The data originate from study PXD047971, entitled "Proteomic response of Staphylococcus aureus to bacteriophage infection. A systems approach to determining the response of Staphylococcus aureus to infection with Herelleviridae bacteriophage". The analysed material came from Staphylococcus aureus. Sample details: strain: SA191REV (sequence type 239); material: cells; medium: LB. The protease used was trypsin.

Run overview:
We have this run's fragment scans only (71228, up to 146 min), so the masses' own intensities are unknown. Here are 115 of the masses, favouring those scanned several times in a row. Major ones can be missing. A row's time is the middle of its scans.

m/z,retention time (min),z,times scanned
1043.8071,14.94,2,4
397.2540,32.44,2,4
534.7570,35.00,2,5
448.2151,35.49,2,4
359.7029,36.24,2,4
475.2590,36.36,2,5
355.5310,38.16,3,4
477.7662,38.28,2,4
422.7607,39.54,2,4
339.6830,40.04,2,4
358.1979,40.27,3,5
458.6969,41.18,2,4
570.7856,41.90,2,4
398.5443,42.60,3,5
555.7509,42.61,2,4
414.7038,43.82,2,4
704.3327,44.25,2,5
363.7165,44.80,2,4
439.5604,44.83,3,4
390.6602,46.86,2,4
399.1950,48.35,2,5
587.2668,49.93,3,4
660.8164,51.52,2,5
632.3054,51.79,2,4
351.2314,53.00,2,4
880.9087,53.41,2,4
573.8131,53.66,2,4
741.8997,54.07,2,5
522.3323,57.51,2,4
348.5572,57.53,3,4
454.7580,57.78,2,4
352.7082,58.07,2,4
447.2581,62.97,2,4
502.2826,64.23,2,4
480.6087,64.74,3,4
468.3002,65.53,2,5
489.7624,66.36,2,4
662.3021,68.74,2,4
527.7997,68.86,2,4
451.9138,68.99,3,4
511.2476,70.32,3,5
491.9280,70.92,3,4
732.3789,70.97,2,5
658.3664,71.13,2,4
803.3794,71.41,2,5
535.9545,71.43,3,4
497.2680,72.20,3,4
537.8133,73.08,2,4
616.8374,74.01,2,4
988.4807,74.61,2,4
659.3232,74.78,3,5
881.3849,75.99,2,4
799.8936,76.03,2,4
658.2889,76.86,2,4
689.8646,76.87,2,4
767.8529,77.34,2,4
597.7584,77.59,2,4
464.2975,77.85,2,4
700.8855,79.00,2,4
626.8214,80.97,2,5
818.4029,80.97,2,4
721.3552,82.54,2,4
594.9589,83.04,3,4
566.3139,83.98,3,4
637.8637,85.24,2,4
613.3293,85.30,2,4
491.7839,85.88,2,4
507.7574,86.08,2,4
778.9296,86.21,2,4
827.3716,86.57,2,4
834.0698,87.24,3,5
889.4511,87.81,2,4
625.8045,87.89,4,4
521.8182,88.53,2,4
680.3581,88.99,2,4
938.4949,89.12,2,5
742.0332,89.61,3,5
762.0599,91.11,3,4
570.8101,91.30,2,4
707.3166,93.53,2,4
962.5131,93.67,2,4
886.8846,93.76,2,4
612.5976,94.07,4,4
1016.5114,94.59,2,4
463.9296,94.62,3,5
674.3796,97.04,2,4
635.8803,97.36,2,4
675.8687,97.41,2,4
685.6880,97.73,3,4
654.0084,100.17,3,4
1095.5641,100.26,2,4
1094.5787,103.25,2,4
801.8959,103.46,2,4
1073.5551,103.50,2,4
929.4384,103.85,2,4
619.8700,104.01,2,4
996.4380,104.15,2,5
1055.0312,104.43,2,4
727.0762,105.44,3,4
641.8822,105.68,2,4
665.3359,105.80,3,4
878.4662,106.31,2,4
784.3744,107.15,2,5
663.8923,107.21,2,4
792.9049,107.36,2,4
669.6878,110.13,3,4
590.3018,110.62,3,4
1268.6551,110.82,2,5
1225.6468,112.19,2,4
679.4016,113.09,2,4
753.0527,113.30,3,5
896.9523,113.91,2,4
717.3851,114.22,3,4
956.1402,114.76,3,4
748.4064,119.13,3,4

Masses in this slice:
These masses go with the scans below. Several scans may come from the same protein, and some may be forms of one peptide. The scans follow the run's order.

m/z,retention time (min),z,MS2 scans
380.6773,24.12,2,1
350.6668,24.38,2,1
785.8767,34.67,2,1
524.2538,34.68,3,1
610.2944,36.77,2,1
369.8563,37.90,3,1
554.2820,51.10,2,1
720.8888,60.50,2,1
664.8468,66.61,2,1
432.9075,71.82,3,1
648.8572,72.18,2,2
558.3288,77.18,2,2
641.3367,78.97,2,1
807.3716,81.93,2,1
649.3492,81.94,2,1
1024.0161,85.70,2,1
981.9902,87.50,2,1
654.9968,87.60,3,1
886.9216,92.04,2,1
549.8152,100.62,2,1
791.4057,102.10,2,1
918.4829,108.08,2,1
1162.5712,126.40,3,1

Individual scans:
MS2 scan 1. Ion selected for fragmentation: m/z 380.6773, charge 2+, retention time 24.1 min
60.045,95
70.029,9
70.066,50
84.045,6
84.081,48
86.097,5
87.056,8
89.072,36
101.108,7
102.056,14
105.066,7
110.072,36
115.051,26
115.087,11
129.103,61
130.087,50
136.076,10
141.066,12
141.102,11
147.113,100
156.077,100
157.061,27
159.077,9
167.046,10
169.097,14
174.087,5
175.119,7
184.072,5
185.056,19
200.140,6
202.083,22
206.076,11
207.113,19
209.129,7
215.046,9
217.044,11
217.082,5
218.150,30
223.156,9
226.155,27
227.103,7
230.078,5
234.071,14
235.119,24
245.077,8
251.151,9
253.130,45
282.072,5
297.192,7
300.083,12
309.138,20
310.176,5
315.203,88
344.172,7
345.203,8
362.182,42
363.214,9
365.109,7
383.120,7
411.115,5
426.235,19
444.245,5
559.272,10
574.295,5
Candidate sequences:
1. SNDEPAK [almost certain]
Ion assignments: 60.045 -> a1, 70.066 -> imm(P), 84.045 -> imm(E-H2O), 84.081 -> imm(K-NH3), 87.056 -> imm(N), 101.108 -> imm(K), 102.056 -> imm(E), 129.103 -> y1-H2O, 130.087 -> y1-NH3, 147.113 -> y1, 174.087 -> a2, 184.072 -> b2-H2O, 185.056 -> b2-NH3, 200.140 -> y2-H2O, 202.083 -> b2, 218.150 -> y2, 297.192 -> y3-H2O, 300.083 -> b3-NH3, 315.203 -> y3, 426.235 -> y4-H2O, 444.245 -> y4, 559.272 -> y5

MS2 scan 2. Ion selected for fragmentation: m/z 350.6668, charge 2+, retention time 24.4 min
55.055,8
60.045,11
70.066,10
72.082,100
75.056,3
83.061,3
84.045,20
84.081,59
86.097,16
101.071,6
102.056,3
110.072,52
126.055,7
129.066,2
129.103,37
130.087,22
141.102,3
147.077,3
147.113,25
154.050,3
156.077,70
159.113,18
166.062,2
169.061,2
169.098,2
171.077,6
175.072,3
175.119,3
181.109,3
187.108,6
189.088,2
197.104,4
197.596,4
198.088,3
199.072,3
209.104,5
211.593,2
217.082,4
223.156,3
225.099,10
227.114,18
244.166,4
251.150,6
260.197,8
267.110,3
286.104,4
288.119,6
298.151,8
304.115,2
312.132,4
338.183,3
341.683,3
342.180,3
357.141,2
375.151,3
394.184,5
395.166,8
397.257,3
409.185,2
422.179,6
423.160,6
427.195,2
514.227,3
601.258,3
Candidate sequences:
1. VSSEAAH [almost certain]
Ion assignments: 60.045 -> imm(S), 72.082 -> imm(V), 84.045 -> imm(E-H2O), 102.056 -> imm(E), 110.072 -> imm(H), 147.077 -> int SS-CO, 156.077 -> y1, 159.113 -> a2, 169.098 -> b2-H2O, 175.072 -> int SS, 187.108 -> b2, 189.088 -> int SE-CO, 199.072 -> int SE-H2O, 209.104 -> y2-H2O, 217.082 -> int SE, 227.114 -> y2, 286.104 -> int SSE-H2O, 288.119 -> int SEA, 298.151 -> y3, 304.115 -> int SSE, 375.151 -> int SSEA, 409.185 -> y4-H2O, 427.195 -> y4, 514.227 -> y5, 601.258 -> y6

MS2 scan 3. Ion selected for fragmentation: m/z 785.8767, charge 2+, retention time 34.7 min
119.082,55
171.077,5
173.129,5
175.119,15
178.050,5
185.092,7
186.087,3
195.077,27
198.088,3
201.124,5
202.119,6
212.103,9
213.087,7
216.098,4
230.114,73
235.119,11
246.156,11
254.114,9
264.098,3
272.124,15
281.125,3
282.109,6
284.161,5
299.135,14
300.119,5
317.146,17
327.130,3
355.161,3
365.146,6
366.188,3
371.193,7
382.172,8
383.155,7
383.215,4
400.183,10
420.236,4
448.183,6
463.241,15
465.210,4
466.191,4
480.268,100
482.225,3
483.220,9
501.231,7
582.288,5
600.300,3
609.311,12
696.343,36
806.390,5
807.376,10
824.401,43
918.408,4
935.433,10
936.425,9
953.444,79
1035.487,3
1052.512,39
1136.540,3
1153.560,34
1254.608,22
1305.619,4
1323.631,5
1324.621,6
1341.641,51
Candidate sequences:
1. TQSTTVEQSEPHAR [almost certain]
Ion assignments: 173.129 -> int TV-CO, 175.119 -> y1, 198.088 -> int QS-H2O, 201.124 -> int TV, 202.119 -> a2, 212.103 -> b2-H2O, 213.087 -> b2-NH3, 216.098 -> int QS, 230.114 -> b2, 235.119 -> int PH, 246.156 -> y2, 299.135 -> b3-H2O, 300.119 -> b3-NH3, 317.146 -> b3, 366.188 -> y3-NH3, 383.215 -> y3, 400.183 -> b4-H2O, 463.241 -> y4-NH3, 480.268 -> y4, 501.231 -> b5-H2O, 600.300 -> b6-H2O, 609.311 -> y5, 696.343 -> y6, 806.390 -> y7-H2O, 807.376 -> y7-NH3, 824.401 -> y7, 935.433 -> y8-H2O, 936.425 -> y8-NH3, 953.444 -> y8, 1035.487 -> y9-NH3, 1052.512 -> y9, 1136.540 -> y10-NH3, 1153.560 -> y10, 1254.608 -> y11, 1323.631 -> y12-H2O, 1324.621 -> y12-NH3, 1341.641 -> y12

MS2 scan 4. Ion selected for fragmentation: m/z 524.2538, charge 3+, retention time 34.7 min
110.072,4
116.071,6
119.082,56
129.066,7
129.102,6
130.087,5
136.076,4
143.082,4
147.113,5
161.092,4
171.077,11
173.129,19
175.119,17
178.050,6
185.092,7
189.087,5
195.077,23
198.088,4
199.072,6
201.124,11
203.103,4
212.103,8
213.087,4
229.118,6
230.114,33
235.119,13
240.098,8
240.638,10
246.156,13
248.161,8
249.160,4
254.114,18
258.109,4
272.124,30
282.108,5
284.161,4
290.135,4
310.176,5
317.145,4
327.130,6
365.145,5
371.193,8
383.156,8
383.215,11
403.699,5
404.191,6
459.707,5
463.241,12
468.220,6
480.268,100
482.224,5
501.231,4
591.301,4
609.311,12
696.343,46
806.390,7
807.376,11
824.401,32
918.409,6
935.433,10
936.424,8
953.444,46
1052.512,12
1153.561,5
The same neutral mass as scan 3, at another charge and at about the same time. Recurring here: that scan's y3, y4, y5, y6, y7, y8, y9 and y10.
Candidate sequences:
1. TQSTTVEQSEPHAR [almost certain]
Ion assignments: 110.072 -> imm(H), 161.092 -> int ST-CO, 171.077 -> int ST-H2O, 173.129 -> int TV-CO, 175.119 -> y1, 185.092 -> int TT-H2O, 189.087 -> int ST, 201.124 -> int TV, 203.103 -> int TT, 212.103 -> b2-H2O, 213.087 -> b2-NH3, 229.118 -> int VE, 230.114 -> b2, 235.119 -> int PH, 240.098 -> int EQ-H2O, 240.638 -> y4 2+, 246.156 -> y2, 258.109 -> int EQ, 272.124 -> int STT-H2O, 290.135 -> int STT, 317.145 -> b3, 383.215 -> y3, 403.699 -> y7-H2O 2+, 404.191 -> y7-NH3 2+, 463.241 -> y4-NH3, 468.220 -> y8-H2O 2+, 480.268 -> y4, 501.231 -> b5-H2O, 591.301 -> y5-H2O, 609.311 -> y5, 696.343 -> y6, 806.390 -> y7-H2O, 807.376 -> y7-NH3, 824.401 -> y7, 935.433 -> y8-H2O, 936.424 -> y8-NH3, 953.444 -> y8, 1052.512 -> y9, 1153.561 -> y10

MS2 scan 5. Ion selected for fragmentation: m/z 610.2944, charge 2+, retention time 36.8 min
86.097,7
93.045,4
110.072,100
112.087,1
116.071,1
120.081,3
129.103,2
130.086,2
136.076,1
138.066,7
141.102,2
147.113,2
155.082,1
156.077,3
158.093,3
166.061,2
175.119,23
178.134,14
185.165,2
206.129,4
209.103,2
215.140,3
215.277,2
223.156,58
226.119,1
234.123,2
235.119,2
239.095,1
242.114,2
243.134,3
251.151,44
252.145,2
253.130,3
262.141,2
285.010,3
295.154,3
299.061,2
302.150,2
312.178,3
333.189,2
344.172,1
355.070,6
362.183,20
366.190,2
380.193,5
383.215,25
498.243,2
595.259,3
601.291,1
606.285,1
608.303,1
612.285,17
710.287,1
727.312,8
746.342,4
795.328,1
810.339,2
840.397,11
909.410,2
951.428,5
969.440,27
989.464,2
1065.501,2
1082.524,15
Candidate sequences:
1. HLEIDNDAHR [almost certain]
Ion assignments: 86.097 -> imm(L/I), 110.072 -> imm(H), 112.087 -> imm(R-NH3), 158.093 -> y1-NH3, 175.119 -> y1, 209.103 -> int AH, 215.140 -> int LE-CO, 223.156 -> a2, 243.134 -> int LE, 251.151 -> b2, 295.154 -> y2-NH3, 312.178 -> y2, 362.183 -> b3-H2O, 366.190 -> y3-NH3, 380.193 -> b3, 383.215 -> y3, 498.243 -> y4, 595.259 -> y5-NH3, 601.291 -> precursor-H2O 2+, 608.303 -> b5, 612.285 -> y5, 710.287 -> y6-NH3, 727.312 -> y6, 840.397 -> y7, 951.428 -> y8-H2O, 969.440 -> y8, 1065.501 -> y9-NH3, 1082.524 -> y9
Probably co-isolated: APGSVGM[+15.9949]ASDASR, charge 2, m/z 611.28; its peaks: 226.119 -> b3, 333.189 -> y3, 606.285 -> y6, 810.339 -> y8, 909.410 -> y9

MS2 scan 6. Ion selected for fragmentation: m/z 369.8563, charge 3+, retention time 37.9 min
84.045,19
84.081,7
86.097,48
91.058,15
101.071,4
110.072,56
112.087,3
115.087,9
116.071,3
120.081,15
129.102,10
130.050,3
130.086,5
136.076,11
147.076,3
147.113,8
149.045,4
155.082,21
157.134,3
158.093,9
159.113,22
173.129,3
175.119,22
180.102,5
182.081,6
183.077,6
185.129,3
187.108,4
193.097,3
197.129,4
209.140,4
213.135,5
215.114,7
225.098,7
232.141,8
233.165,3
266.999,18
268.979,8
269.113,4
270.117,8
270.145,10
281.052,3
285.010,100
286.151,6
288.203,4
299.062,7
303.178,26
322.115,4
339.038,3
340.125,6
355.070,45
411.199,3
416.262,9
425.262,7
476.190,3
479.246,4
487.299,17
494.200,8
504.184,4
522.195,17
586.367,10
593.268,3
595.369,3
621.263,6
Candidate sequences:
1. YYENIHIR [more likely than not]
Ion assignments: 84.045 -> imm(E-H2O), 86.097 -> imm(L/I), 110.072 -> imm(H), 112.087 -> imm(R-NH3), 136.076 -> imm(Y), 158.093 -> y1-NH3, 175.119 -> y1, 213.135 -> y3 2+, 288.203 -> y2, 425.262 -> y3

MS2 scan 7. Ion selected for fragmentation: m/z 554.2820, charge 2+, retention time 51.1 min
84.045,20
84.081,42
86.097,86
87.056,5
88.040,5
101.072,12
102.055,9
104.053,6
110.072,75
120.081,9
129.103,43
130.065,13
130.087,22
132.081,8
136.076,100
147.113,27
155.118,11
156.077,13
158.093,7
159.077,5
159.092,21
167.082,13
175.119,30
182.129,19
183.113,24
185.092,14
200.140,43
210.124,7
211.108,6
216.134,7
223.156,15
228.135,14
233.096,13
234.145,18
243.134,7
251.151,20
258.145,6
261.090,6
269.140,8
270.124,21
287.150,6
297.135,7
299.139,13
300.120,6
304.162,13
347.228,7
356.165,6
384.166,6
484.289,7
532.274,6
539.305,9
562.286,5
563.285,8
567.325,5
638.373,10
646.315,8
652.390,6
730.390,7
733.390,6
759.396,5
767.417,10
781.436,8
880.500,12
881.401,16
Candidate sequences:
1. YYENIHIR [more likely than not]
2. ASLNNEMISK isolated at M+1 [less likely]
Ion assignments (best match): 84.045 -> imm(E-H2O), 86.097 -> imm(L/I), 87.056 -> imm(N), 102.055 -> imm(E), 110.072 -> imm(H), 136.076 -> imm(Y), 158.093 -> y1-NH3, 175.119 -> y1, 299.139 -> a2, 652.390 -> y5, 781.436 -> y6
Probably co-isolated: QVLEVINHR, charge 2, m/z 554.32; its peaks: 228.135 -> b2, 539.305 -> y4, 638.373 -> y5, 767.417 -> y6, 880.500 -> y7

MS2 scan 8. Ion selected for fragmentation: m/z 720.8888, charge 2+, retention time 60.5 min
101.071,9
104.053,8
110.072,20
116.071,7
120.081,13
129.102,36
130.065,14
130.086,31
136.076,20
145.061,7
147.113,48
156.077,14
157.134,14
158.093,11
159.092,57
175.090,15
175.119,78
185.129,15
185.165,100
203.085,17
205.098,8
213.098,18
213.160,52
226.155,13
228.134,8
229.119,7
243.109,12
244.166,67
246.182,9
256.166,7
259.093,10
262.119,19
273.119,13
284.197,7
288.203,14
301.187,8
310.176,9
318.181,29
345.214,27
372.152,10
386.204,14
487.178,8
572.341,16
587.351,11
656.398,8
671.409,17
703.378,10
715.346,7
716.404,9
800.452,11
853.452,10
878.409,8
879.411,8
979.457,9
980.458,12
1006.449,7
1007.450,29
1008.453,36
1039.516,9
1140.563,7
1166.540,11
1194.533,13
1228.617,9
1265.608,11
Candidate sequences:
1. VLADNQEVNLTPK [almost certain]
Ion assignments: 101.071 -> imm(Q), 129.102 -> y1-H2O, 130.086 -> y1-NH3, 147.113 -> y1, 185.165 -> a2, 213.160 -> b2, 226.155 -> y2-H2O, 244.166 -> y2, 284.197 -> b3, 345.214 -> y3, 372.152 -> int NQE, 487.178 -> int DNQE, 572.341 -> y5, 671.409 -> y6, 800.452 -> y7, 1140.563 -> y10-NH3, 1228.617 -> y11

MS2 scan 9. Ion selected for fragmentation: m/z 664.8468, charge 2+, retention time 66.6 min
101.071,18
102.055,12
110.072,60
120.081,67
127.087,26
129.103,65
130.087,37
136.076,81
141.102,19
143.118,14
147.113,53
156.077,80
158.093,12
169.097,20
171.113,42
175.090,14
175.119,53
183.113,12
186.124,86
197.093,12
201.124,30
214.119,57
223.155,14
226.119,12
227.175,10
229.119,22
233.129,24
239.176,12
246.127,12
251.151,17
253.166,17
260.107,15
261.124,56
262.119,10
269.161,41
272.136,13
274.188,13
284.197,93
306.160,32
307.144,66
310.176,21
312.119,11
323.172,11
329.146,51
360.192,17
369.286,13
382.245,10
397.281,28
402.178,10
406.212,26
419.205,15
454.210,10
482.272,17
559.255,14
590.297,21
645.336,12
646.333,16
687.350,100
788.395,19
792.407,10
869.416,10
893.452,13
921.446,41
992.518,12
Candidate sequences:
1. NVDIVTPPQMSK [almost certain]
Ion assignments: 101.071 -> imm(Q), 129.103 -> y1-H2O, 130.087 -> y1-NH3, 147.113 -> y1, 186.124 -> a2, 197.093 -> b2-NH3, 214.119 -> b2, 312.119 -> b3-NH3, 323.172 -> int PPQ, 329.146 -> b3, 454.210 -> int PPQM, 590.297 -> y5, 687.350 -> y6, 788.395 -> y7

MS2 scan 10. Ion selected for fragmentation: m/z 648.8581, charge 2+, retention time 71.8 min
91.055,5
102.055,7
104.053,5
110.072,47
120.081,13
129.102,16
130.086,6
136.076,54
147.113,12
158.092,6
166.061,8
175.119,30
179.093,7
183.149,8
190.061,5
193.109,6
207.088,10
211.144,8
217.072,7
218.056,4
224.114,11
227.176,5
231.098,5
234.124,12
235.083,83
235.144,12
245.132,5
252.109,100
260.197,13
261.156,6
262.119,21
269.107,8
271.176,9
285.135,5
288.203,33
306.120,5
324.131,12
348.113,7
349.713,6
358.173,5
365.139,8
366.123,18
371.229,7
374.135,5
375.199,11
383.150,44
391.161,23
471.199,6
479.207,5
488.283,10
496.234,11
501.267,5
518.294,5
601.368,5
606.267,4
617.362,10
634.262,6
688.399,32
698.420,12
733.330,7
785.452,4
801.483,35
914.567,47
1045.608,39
Candidate sequences:
1. NHMLIAVTELR [almost certain]
Ion assignments: 102.055 -> imm(E), 104.053 -> imm(M), 110.072 -> imm(H), 158.092 -> y1-NH3, 175.119 -> y1, 224.114 -> a2, 227.176 -> int LI, 231.098 -> int TE, 235.083 -> b2-NH3, 245.132 -> int ML, 252.109 -> b2, 269.107 -> int HM, 271.176 -> y2-NH3, 288.203 -> y2, 365.139 -> b3-H2O, 366.123 -> b3-NH3, 383.150 -> b3, 479.207 -> b4-NH3, 496.234 -> b4, 501.267 -> y4-NH3, 518.294 -> y4, 617.362 -> y5, 688.399 -> y6, 801.483 -> y7, 914.567 -> y8, 1045.608 -> y9

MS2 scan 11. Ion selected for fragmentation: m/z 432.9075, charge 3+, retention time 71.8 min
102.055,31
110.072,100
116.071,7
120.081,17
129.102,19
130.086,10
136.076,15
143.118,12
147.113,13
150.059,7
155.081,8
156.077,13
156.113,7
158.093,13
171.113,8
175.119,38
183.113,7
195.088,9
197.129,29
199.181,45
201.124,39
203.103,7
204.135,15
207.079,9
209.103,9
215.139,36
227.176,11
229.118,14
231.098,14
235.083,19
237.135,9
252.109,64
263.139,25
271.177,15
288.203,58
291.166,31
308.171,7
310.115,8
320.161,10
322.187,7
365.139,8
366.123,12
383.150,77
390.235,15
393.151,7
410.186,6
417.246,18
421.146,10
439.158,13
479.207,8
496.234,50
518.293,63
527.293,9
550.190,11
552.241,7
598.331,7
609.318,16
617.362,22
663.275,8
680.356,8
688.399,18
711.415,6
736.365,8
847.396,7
The same neutral mass as scan 10, in a different charge state and at about the same time. Recurring here: scan 10's b2, b3, b4, y1, y2, y4, y5 and y6.
Candidate sequences:
1. NHMLIAVTELR [almost certain]
Ion assignments: 102.055 -> imm(E), 110.072 -> imm(H), 143.118 -> int AV-CO, 158.093 -> y1-NH3, 171.113 -> int AV, 175.119 -> y1, 183.113 -> int VT-H2O, 199.181 -> int LI-CO, 201.124 -> int VT, 203.103 -> int TE-CO, 227.176 -> int LI, 231.098 -> int TE, 235.083 -> b2-NH3, 252.109 -> b2, 271.177 -> y2-NH3, 288.203 -> y2, 365.139 -> b3-H2O, 366.123 -> b3-NH3, 383.150 -> b3, 417.246 -> y3, 479.207 -> b4-NH3, 496.234 -> b4, 518.293 -> y4, 609.318 -> b5, 617.362 -> y5, 680.356 -> b6, 688.399 -> y6

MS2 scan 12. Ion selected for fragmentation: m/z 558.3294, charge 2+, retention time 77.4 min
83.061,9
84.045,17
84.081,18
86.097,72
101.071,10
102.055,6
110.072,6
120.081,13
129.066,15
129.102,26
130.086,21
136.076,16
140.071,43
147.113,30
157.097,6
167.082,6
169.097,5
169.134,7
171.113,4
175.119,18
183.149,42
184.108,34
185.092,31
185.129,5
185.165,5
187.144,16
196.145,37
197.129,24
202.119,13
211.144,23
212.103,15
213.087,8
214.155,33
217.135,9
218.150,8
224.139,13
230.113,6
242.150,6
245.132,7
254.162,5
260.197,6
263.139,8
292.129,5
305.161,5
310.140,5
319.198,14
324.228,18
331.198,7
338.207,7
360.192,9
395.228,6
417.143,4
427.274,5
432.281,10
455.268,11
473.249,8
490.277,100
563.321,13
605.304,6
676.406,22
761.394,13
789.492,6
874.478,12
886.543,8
Candidate sequences:
1. QTPIIMLTAK [almost certain]
Ion assignments: 84.045 -> imm(Q-NH3), 84.081 -> imm(K-NH3), 86.097 -> imm(L/I), 101.071 -> a1, 129.102 -> y1-H2O, 130.086 -> y1-NH3, 147.113 -> y1, 202.119 -> a2, 212.103 -> b2-H2O, 213.087 -> b2-NH3, 218.150 -> y2, 230.113 -> b2, 310.140 -> b3-NH3, 319.198 -> y3, 324.228 -> int PII, 432.281 -> y4, 455.268 -> int PIIM, 563.321 -> y5, 676.406 -> y6, 789.492 -> y7, 886.543 -> y8

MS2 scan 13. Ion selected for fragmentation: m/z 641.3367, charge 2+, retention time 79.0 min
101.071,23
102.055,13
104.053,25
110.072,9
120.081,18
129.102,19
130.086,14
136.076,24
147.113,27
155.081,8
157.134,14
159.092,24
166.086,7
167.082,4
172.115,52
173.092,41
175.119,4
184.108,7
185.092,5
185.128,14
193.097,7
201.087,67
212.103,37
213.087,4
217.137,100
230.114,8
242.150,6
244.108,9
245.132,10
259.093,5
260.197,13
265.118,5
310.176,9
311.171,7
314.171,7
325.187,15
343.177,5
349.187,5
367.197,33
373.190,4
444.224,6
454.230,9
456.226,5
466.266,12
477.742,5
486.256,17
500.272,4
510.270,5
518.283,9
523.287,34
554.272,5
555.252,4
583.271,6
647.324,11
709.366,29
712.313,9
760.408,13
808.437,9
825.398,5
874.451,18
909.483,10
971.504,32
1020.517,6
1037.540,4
Candidate sequences:
1. MIQTVWGVGYK [almost certain]
Ion assignments: 101.071 -> imm(Q), 104.053 -> imm(M), 129.102 -> y1-H2O, 130.086 -> y1-NH3, 136.076 -> imm(Y), 147.113 -> y1, 159.092 -> imm(W), 217.137 -> a2, 245.132 -> b2, 310.176 -> y2, 343.177 -> int VWG, 349.187 -> y3-H2O, 367.197 -> y3, 373.190 -> b3, 444.224 -> int TVWG, 456.226 -> b4-H2O, 466.266 -> y4, 510.270 -> y9-H2O 2+, 523.287 -> y5, 709.366 -> y6, 808.437 -> y7, 909.483 -> y8, 1020.517 -> y9-NH3, 1037.540 -> y9

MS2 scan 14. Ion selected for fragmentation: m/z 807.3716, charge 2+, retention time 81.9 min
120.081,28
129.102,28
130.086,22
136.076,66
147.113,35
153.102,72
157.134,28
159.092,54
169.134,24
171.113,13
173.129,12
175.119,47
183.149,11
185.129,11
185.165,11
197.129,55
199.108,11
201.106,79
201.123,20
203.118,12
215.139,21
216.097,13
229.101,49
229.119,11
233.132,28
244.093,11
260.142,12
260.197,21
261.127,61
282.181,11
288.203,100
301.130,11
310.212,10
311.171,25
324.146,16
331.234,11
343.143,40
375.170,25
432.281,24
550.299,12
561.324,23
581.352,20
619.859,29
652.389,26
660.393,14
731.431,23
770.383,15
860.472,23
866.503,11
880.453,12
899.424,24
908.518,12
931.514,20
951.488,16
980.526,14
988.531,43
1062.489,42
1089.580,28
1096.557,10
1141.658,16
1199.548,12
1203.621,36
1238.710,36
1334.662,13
Candidate sequences:
1. EVWHYEFYGDLR [almost certain]
Ion assignments: 120.081 -> imm(F), 136.076 -> imm(Y), 159.092 -> imm(W), 175.119 -> y1, 201.123 -> a2, 229.119 -> b2, 288.203 -> y2, 770.383 -> y6, 899.424 -> y7, 1062.489 -> y8, 1199.548 -> y9

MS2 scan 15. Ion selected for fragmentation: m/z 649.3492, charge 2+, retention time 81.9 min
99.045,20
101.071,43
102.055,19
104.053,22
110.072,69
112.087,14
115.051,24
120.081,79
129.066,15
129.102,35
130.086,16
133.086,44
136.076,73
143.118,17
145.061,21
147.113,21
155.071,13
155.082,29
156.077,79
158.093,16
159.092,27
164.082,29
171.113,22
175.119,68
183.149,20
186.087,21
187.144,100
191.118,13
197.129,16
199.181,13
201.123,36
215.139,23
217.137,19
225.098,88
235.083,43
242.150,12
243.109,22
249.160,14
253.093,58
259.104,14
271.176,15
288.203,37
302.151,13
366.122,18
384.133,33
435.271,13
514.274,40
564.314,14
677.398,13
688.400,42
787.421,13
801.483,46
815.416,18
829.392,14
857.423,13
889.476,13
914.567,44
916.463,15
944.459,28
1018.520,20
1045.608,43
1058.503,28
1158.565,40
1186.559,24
Compared with scan 10, the neutral mass is about 0.98 Da heavier. Shared peaks include that scan's y1, y2, y6, y7, y8 and y9. Shifted by that mass: that scan's b2 to 253.093, b3 to 384.133.
Candidate sequences:
1. N[+0.9840]HMLIAVTELR [almost certain]
Ion assignments: 102.055 -> imm(E), 104.053 -> imm(M), 110.072 -> imm(H), 112.087 -> imm(R-NH3), 158.093 -> y1-NH3, 175.119 -> y1, 225.098 -> a2, 235.083 -> b2-H2O, 253.093 -> b2, 271.176 -> y2-NH3, 288.203 -> y2, 366.122 -> b3-H2O, 384.133 -> b3, 688.400 -> y6, 801.483 -> y7, 914.567 -> y8, 1045.608 -> y9

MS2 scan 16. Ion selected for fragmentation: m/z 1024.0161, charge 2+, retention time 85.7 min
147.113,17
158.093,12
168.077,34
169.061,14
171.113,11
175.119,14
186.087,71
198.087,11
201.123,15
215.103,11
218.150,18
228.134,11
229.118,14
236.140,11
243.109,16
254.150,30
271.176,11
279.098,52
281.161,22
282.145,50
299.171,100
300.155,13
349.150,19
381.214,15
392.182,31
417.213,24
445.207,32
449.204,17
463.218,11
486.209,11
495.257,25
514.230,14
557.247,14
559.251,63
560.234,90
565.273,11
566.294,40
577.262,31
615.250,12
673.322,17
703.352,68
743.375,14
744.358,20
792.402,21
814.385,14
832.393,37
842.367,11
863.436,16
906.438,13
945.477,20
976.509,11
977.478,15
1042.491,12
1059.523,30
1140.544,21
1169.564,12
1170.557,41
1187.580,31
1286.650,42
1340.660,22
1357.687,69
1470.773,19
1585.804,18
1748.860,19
Candidate sequences:
1. QGIYDIAVQNIEHANYAK [almost certain]
Ion assignments: 147.113 -> y1, 158.093 -> a2, 168.077 -> b2-H2O, 169.061 -> b2-NH3, 171.113 -> int GI, 186.087 -> b2, 201.123 -> y2-NH3, 218.150 -> y2, 228.134 -> int VQ, 229.118 -> int DI, 243.109 -> int QN, 271.176 -> a3, 279.098 -> int YD, 281.161 -> b3-H2O, 282.145 -> b3-NH3, 299.171 -> b3, 300.155 -> int DIA, 349.150 -> int ANY, 381.214 -> y3, 392.182 -> int IYD, 445.207 -> b4-NH3, 449.204 -> int GIYD, 463.218 -> int YDIA, 486.209 -> int HANY, 495.257 -> y4, 559.251 -> b5-H2O, 560.234 -> b5-NH3, 566.294 -> y5, 577.262 -> b5, 673.322 -> b6-NH3, 703.352 -> y6, 743.375 -> b7-H2O, 744.358 -> b7-NH3, 814.385 -> y7-H2O, 832.393 -> y7, 906.438 -> b16-H2O 2+, 945.477 -> y8, 1042.491 -> y9-NH3, 1059.523 -> y9, 1169.564 -> y10-H2O, 1170.557 -> y10-NH3, 1187.580 -> y10, 1286.650 -> y11, 1340.660 -> y12-NH3, 1357.687 -> y12, 1470.773 -> y13, 1585.804 -> y14, 1748.860 -> y15

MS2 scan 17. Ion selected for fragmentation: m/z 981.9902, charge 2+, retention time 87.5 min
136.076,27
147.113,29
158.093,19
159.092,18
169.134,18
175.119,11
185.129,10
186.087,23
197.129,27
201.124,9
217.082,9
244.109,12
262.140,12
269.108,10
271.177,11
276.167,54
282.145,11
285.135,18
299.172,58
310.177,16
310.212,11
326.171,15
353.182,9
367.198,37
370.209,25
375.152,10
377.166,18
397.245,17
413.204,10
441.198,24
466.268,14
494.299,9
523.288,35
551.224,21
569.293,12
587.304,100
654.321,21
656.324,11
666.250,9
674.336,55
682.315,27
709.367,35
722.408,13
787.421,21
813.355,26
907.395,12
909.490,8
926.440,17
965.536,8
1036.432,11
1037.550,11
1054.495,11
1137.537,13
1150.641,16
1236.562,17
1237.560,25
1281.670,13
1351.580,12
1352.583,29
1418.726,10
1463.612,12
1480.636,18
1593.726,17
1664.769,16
Against scan 13, this peptide measures about 681.31 Da heavier. Shared peaks include scan 13's y1, y2, y3, y4, y5, y6, y8 and y9. Moved by the same mass: that scan's b2 to 926.440 (b9 here), b3 to 1054.495 (b10 here).
Candidate sequences:
1. VSSEAAHMIQTVWGVGYK [almost certain]
Ion assignments: 136.076 -> imm(Y), 147.113 -> y1, 159.092 -> imm(W), 310.177 -> y2, 367.198 -> y3, 375.152 -> int SSEA, 466.268 -> y4, 523.288 -> y5, 654.321 -> a7, 682.315 -> b7, 709.367 -> y6, 813.355 -> b8, 909.490 -> y8, 926.440 -> b9, 1037.550 -> y9, 1054.495 -> b10, 1137.537 -> b11-H2O, 1281.670 -> y11, 1418.726 -> y12

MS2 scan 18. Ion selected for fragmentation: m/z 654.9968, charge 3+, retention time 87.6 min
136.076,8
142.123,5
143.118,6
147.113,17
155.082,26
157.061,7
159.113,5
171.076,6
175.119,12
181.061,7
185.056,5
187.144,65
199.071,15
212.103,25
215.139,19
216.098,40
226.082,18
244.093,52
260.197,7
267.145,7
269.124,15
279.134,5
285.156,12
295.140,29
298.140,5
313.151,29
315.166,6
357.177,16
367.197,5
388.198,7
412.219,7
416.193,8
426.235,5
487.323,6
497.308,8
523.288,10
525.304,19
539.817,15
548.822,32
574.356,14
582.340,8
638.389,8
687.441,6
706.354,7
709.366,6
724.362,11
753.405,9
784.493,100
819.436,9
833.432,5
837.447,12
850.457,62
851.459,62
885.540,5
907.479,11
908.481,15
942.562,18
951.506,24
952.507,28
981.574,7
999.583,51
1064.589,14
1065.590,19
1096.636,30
The same neutral mass as scan 17, at another charge and at about the same time. Shared peaks include that scan's y1, y3, y5 and y6.
Candidate sequences:
1. VSSEAAHMIQTVWGVGYK [about even]
Ion assignments: 136.076 -> imm(Y), 147.113 -> y1, 159.113 -> a2, 367.197 -> y3, 523.288 -> y5, 709.366 -> y6
Probably co-isolated: NEITPGNFIFR, charge 2, m/z 654.34; its peaks: 175.119 -> y1, 244.093 -> b2, 357.177 -> b3, 582.340 -> y4, 753.405 -> y6, 850.457 -> y7, 951.506 -> y8, 1064.589 -> y9

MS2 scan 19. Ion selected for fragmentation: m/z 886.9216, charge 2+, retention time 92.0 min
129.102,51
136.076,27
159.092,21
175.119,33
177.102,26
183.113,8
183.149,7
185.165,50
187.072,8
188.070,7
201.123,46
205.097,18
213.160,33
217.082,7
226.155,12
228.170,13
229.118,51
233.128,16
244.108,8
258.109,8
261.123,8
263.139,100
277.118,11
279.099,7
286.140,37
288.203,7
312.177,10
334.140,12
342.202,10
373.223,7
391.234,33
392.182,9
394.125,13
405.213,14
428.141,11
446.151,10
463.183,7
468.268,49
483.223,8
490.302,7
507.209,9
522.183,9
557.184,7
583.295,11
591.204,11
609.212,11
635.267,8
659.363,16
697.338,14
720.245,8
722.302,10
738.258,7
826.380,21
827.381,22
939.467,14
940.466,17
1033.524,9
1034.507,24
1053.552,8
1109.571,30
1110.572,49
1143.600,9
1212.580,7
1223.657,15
Candidate sequences:
1. VEGFESGADDYIVKPF [more likely than not]
Ion assignments: 136.076 -> imm(Y), 201.123 -> a2, 229.118 -> b2, 263.139 -> y2, 286.140 -> b3, 334.140 -> int EGF, 373.223 -> y3-H2O, 391.234 -> y3, 392.182 -> int DYI, 394.125 -> int DDY, 463.183 -> int EGFE, 490.302 -> y4, 507.209 -> int DDYI

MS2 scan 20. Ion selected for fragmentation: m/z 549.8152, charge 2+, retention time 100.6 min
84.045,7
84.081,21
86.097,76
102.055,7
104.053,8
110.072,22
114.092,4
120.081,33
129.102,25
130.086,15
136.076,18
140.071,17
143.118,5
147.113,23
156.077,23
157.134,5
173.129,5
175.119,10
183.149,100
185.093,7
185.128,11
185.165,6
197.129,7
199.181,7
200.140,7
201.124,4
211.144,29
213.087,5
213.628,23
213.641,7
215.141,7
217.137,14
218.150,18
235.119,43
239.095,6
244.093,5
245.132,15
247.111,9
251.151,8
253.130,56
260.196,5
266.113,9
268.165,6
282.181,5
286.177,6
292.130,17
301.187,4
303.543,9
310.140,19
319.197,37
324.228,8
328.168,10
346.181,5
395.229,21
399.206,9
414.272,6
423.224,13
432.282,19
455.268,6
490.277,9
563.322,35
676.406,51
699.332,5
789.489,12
Relative to scan 12, this peptide measures about 17.03 Da lighter. Shared peaks include that scan's y1, y2, y3, y4, y5, y6 and y7. Shifted by that mass: scan 12's b2 to 213.087.
Candidate sequences:
1. [-17.0265]-QTPIIMLTAK [almost certain]
Ion assignments: 84.045 -> a1, 84.081 -> imm(K-NH3), 86.097 -> imm(L/I), 104.053 -> imm(M), 129.102 -> y1-H2O, 130.086 -> y1-NH3, 147.113 -> y1, 185.093 -> a2, 200.140 -> y2-H2O, 201.124 -> y2-NH3, 213.087 -> b2, 218.150 -> y2, 268.165 -> int LTA-H2O, 286.177 -> int LTA, 292.130 -> b3-H2O, 301.187 -> y3-H2O, 310.140 -> b3, 319.197 -> y3, 324.228 -> int PII, 328.168 -> int MLT-H2O, 346.181 -> int MLT, 395.229 -> a4, 414.272 -> y4-H2O, 423.224 -> b4, 432.282 -> y4, 455.268 -> int PIIM, 563.322 -> y5, 676.406 -> y6, 789.489 -> y7

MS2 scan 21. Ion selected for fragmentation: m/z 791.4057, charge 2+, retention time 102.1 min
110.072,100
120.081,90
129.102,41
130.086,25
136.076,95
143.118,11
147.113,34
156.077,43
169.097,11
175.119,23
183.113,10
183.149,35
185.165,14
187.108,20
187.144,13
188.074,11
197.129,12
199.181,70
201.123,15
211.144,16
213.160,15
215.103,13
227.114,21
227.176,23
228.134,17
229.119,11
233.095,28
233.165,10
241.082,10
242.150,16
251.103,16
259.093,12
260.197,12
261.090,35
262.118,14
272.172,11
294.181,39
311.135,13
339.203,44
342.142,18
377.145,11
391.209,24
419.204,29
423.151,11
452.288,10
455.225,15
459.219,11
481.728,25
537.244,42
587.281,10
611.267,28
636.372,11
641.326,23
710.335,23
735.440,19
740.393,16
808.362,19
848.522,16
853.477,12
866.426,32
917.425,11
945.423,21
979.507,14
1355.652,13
Candidate sequences:
1. IIGGFDLGVVSDDFK [highly likely]
Ion assignments: 120.081 -> imm(F), 129.102 -> y1-H2O, 130.086 -> y1-NH3, 147.113 -> y1, 199.181 -> a2, 227.176 -> b2, 228.134 -> int IGG, 262.118 -> int GGF, 294.181 -> y2, 377.145 -> int GGFD, 611.267 -> y5, 710.335 -> y6, 866.426 -> y8, 979.507 -> y9, 1355.652 -> y13

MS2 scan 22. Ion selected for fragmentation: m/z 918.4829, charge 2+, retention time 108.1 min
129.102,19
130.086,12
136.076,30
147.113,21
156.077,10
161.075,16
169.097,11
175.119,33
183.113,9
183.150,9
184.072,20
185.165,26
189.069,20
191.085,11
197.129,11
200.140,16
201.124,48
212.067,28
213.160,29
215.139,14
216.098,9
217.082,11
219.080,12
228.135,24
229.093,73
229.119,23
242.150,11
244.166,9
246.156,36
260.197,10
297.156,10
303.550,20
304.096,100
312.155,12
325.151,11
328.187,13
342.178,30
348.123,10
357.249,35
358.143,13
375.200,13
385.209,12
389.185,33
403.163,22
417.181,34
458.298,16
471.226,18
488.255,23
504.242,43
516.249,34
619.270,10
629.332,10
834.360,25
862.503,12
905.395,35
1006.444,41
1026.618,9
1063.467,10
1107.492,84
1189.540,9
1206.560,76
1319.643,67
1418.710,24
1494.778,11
Candidate sequences:
1. NNIFEDIQGYALTPLK [highly likely]
Ion assignments: 129.102 -> y1-H2O, 130.086 -> y1-NH3, 136.076 -> imm(Y), 147.113 -> y1, 212.067 -> b2-NH3, 229.093 -> b2, 260.197 -> y2, 325.151 -> b3-NH3, 342.178 -> b3, 357.249 -> y3, 458.298 -> y4, 862.503 -> y8, 1494.778 -> y13
Probably co-isolated: GMDIVIVTTANTDEEAR, charge 2, m/z 917.95; its peaks: 175.119 -> y1, 189.069 -> b2, 246.156 -> y2, 304.096 -> b3, 375.200 -> y3, 417.181 -> b4, 504.242 -> y4, 516.249 -> b5, 619.270 -> y5, 629.332 -> b6, 834.360 -> y7, 905.395 -> y8, 1006.444 -> y9, 1107.492 -> y10, 1206.560 -> y11, 1319.643 -> y12, 1418.710 -> y13

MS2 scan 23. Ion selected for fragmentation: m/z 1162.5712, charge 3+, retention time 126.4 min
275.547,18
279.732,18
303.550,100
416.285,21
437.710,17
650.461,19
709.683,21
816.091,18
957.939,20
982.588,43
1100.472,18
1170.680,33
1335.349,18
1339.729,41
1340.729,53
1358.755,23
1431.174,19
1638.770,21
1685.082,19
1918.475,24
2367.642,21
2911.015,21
Candidate sequences: none found

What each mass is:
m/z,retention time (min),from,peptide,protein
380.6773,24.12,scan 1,SNDEPAK,srrA
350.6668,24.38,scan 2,VSSEAAH,srrA
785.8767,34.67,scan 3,TQSTTVEQSEPHAR,srrA
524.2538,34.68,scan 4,TQSTTVEQSEPHAR,srrA
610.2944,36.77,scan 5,HLEIDNDAHR,srrA
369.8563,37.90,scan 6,YYENIHIR (uncertain),"pfbA, if the peptide is right"
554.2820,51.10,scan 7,YYENIHIR (uncertain),"pfbA, if the peptide is right"
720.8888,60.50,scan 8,VLADNQEVNLTPK,srrA
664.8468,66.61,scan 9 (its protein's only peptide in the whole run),NVDIVTPPQMSK,mmpL8 (rests on one peptide)
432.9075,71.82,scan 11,NHMLIAVTELR,gcvPA
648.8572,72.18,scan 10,NHMLIAVTELR,gcvPA
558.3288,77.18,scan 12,QTPIIMLTAK,srrA
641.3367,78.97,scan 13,MIQTVWGVGYK,srrA
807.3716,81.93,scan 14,EVWHYEFYGDLR,srrA
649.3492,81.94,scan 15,N[+0.9840]HMLIAVTELR,gcvPA
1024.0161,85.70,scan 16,QGIYDIAVQNIEHANYAK,gcvPA
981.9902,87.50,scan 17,VSSEAAHMIQTVWGVGYK,srrA
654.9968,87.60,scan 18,VSSEAAHMIQTVWGVGYK (uncertain),"srrA, if the peptide is right"
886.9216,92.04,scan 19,VEGFESGADDYIVKPF (uncertain),"srrA, if the peptide is right"
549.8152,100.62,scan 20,[-17.0265]-QTPIIMLTAK,srrA
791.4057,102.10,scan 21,IIGGFDLGVVSDDFK,gcvPA
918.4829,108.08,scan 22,NNIFEDIQGYALTPLK,pfbA
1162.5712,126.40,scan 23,not assigned,-

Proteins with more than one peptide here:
- Scans 1, 2, 3, 4, 5, 8, 12, 13, 14, 17 and 20: 9 peptides of Transcriptional regulatory protein SrrA (srrA, Q9L524). These scans cover residues 73-82, 120-133, 140-162, 186-197, 213-230 and 235-241 of its 241 residues. Scans 18 and 19 may belong here too.
- Scans 10, 11, 15, 16 and 21: 3 peptides of Probable glycine dehydrogenase (decarboxylating) subunit 1 (gcvPA, P64217). These scans cover residues 350-367 and 406-431 of its 448 residues.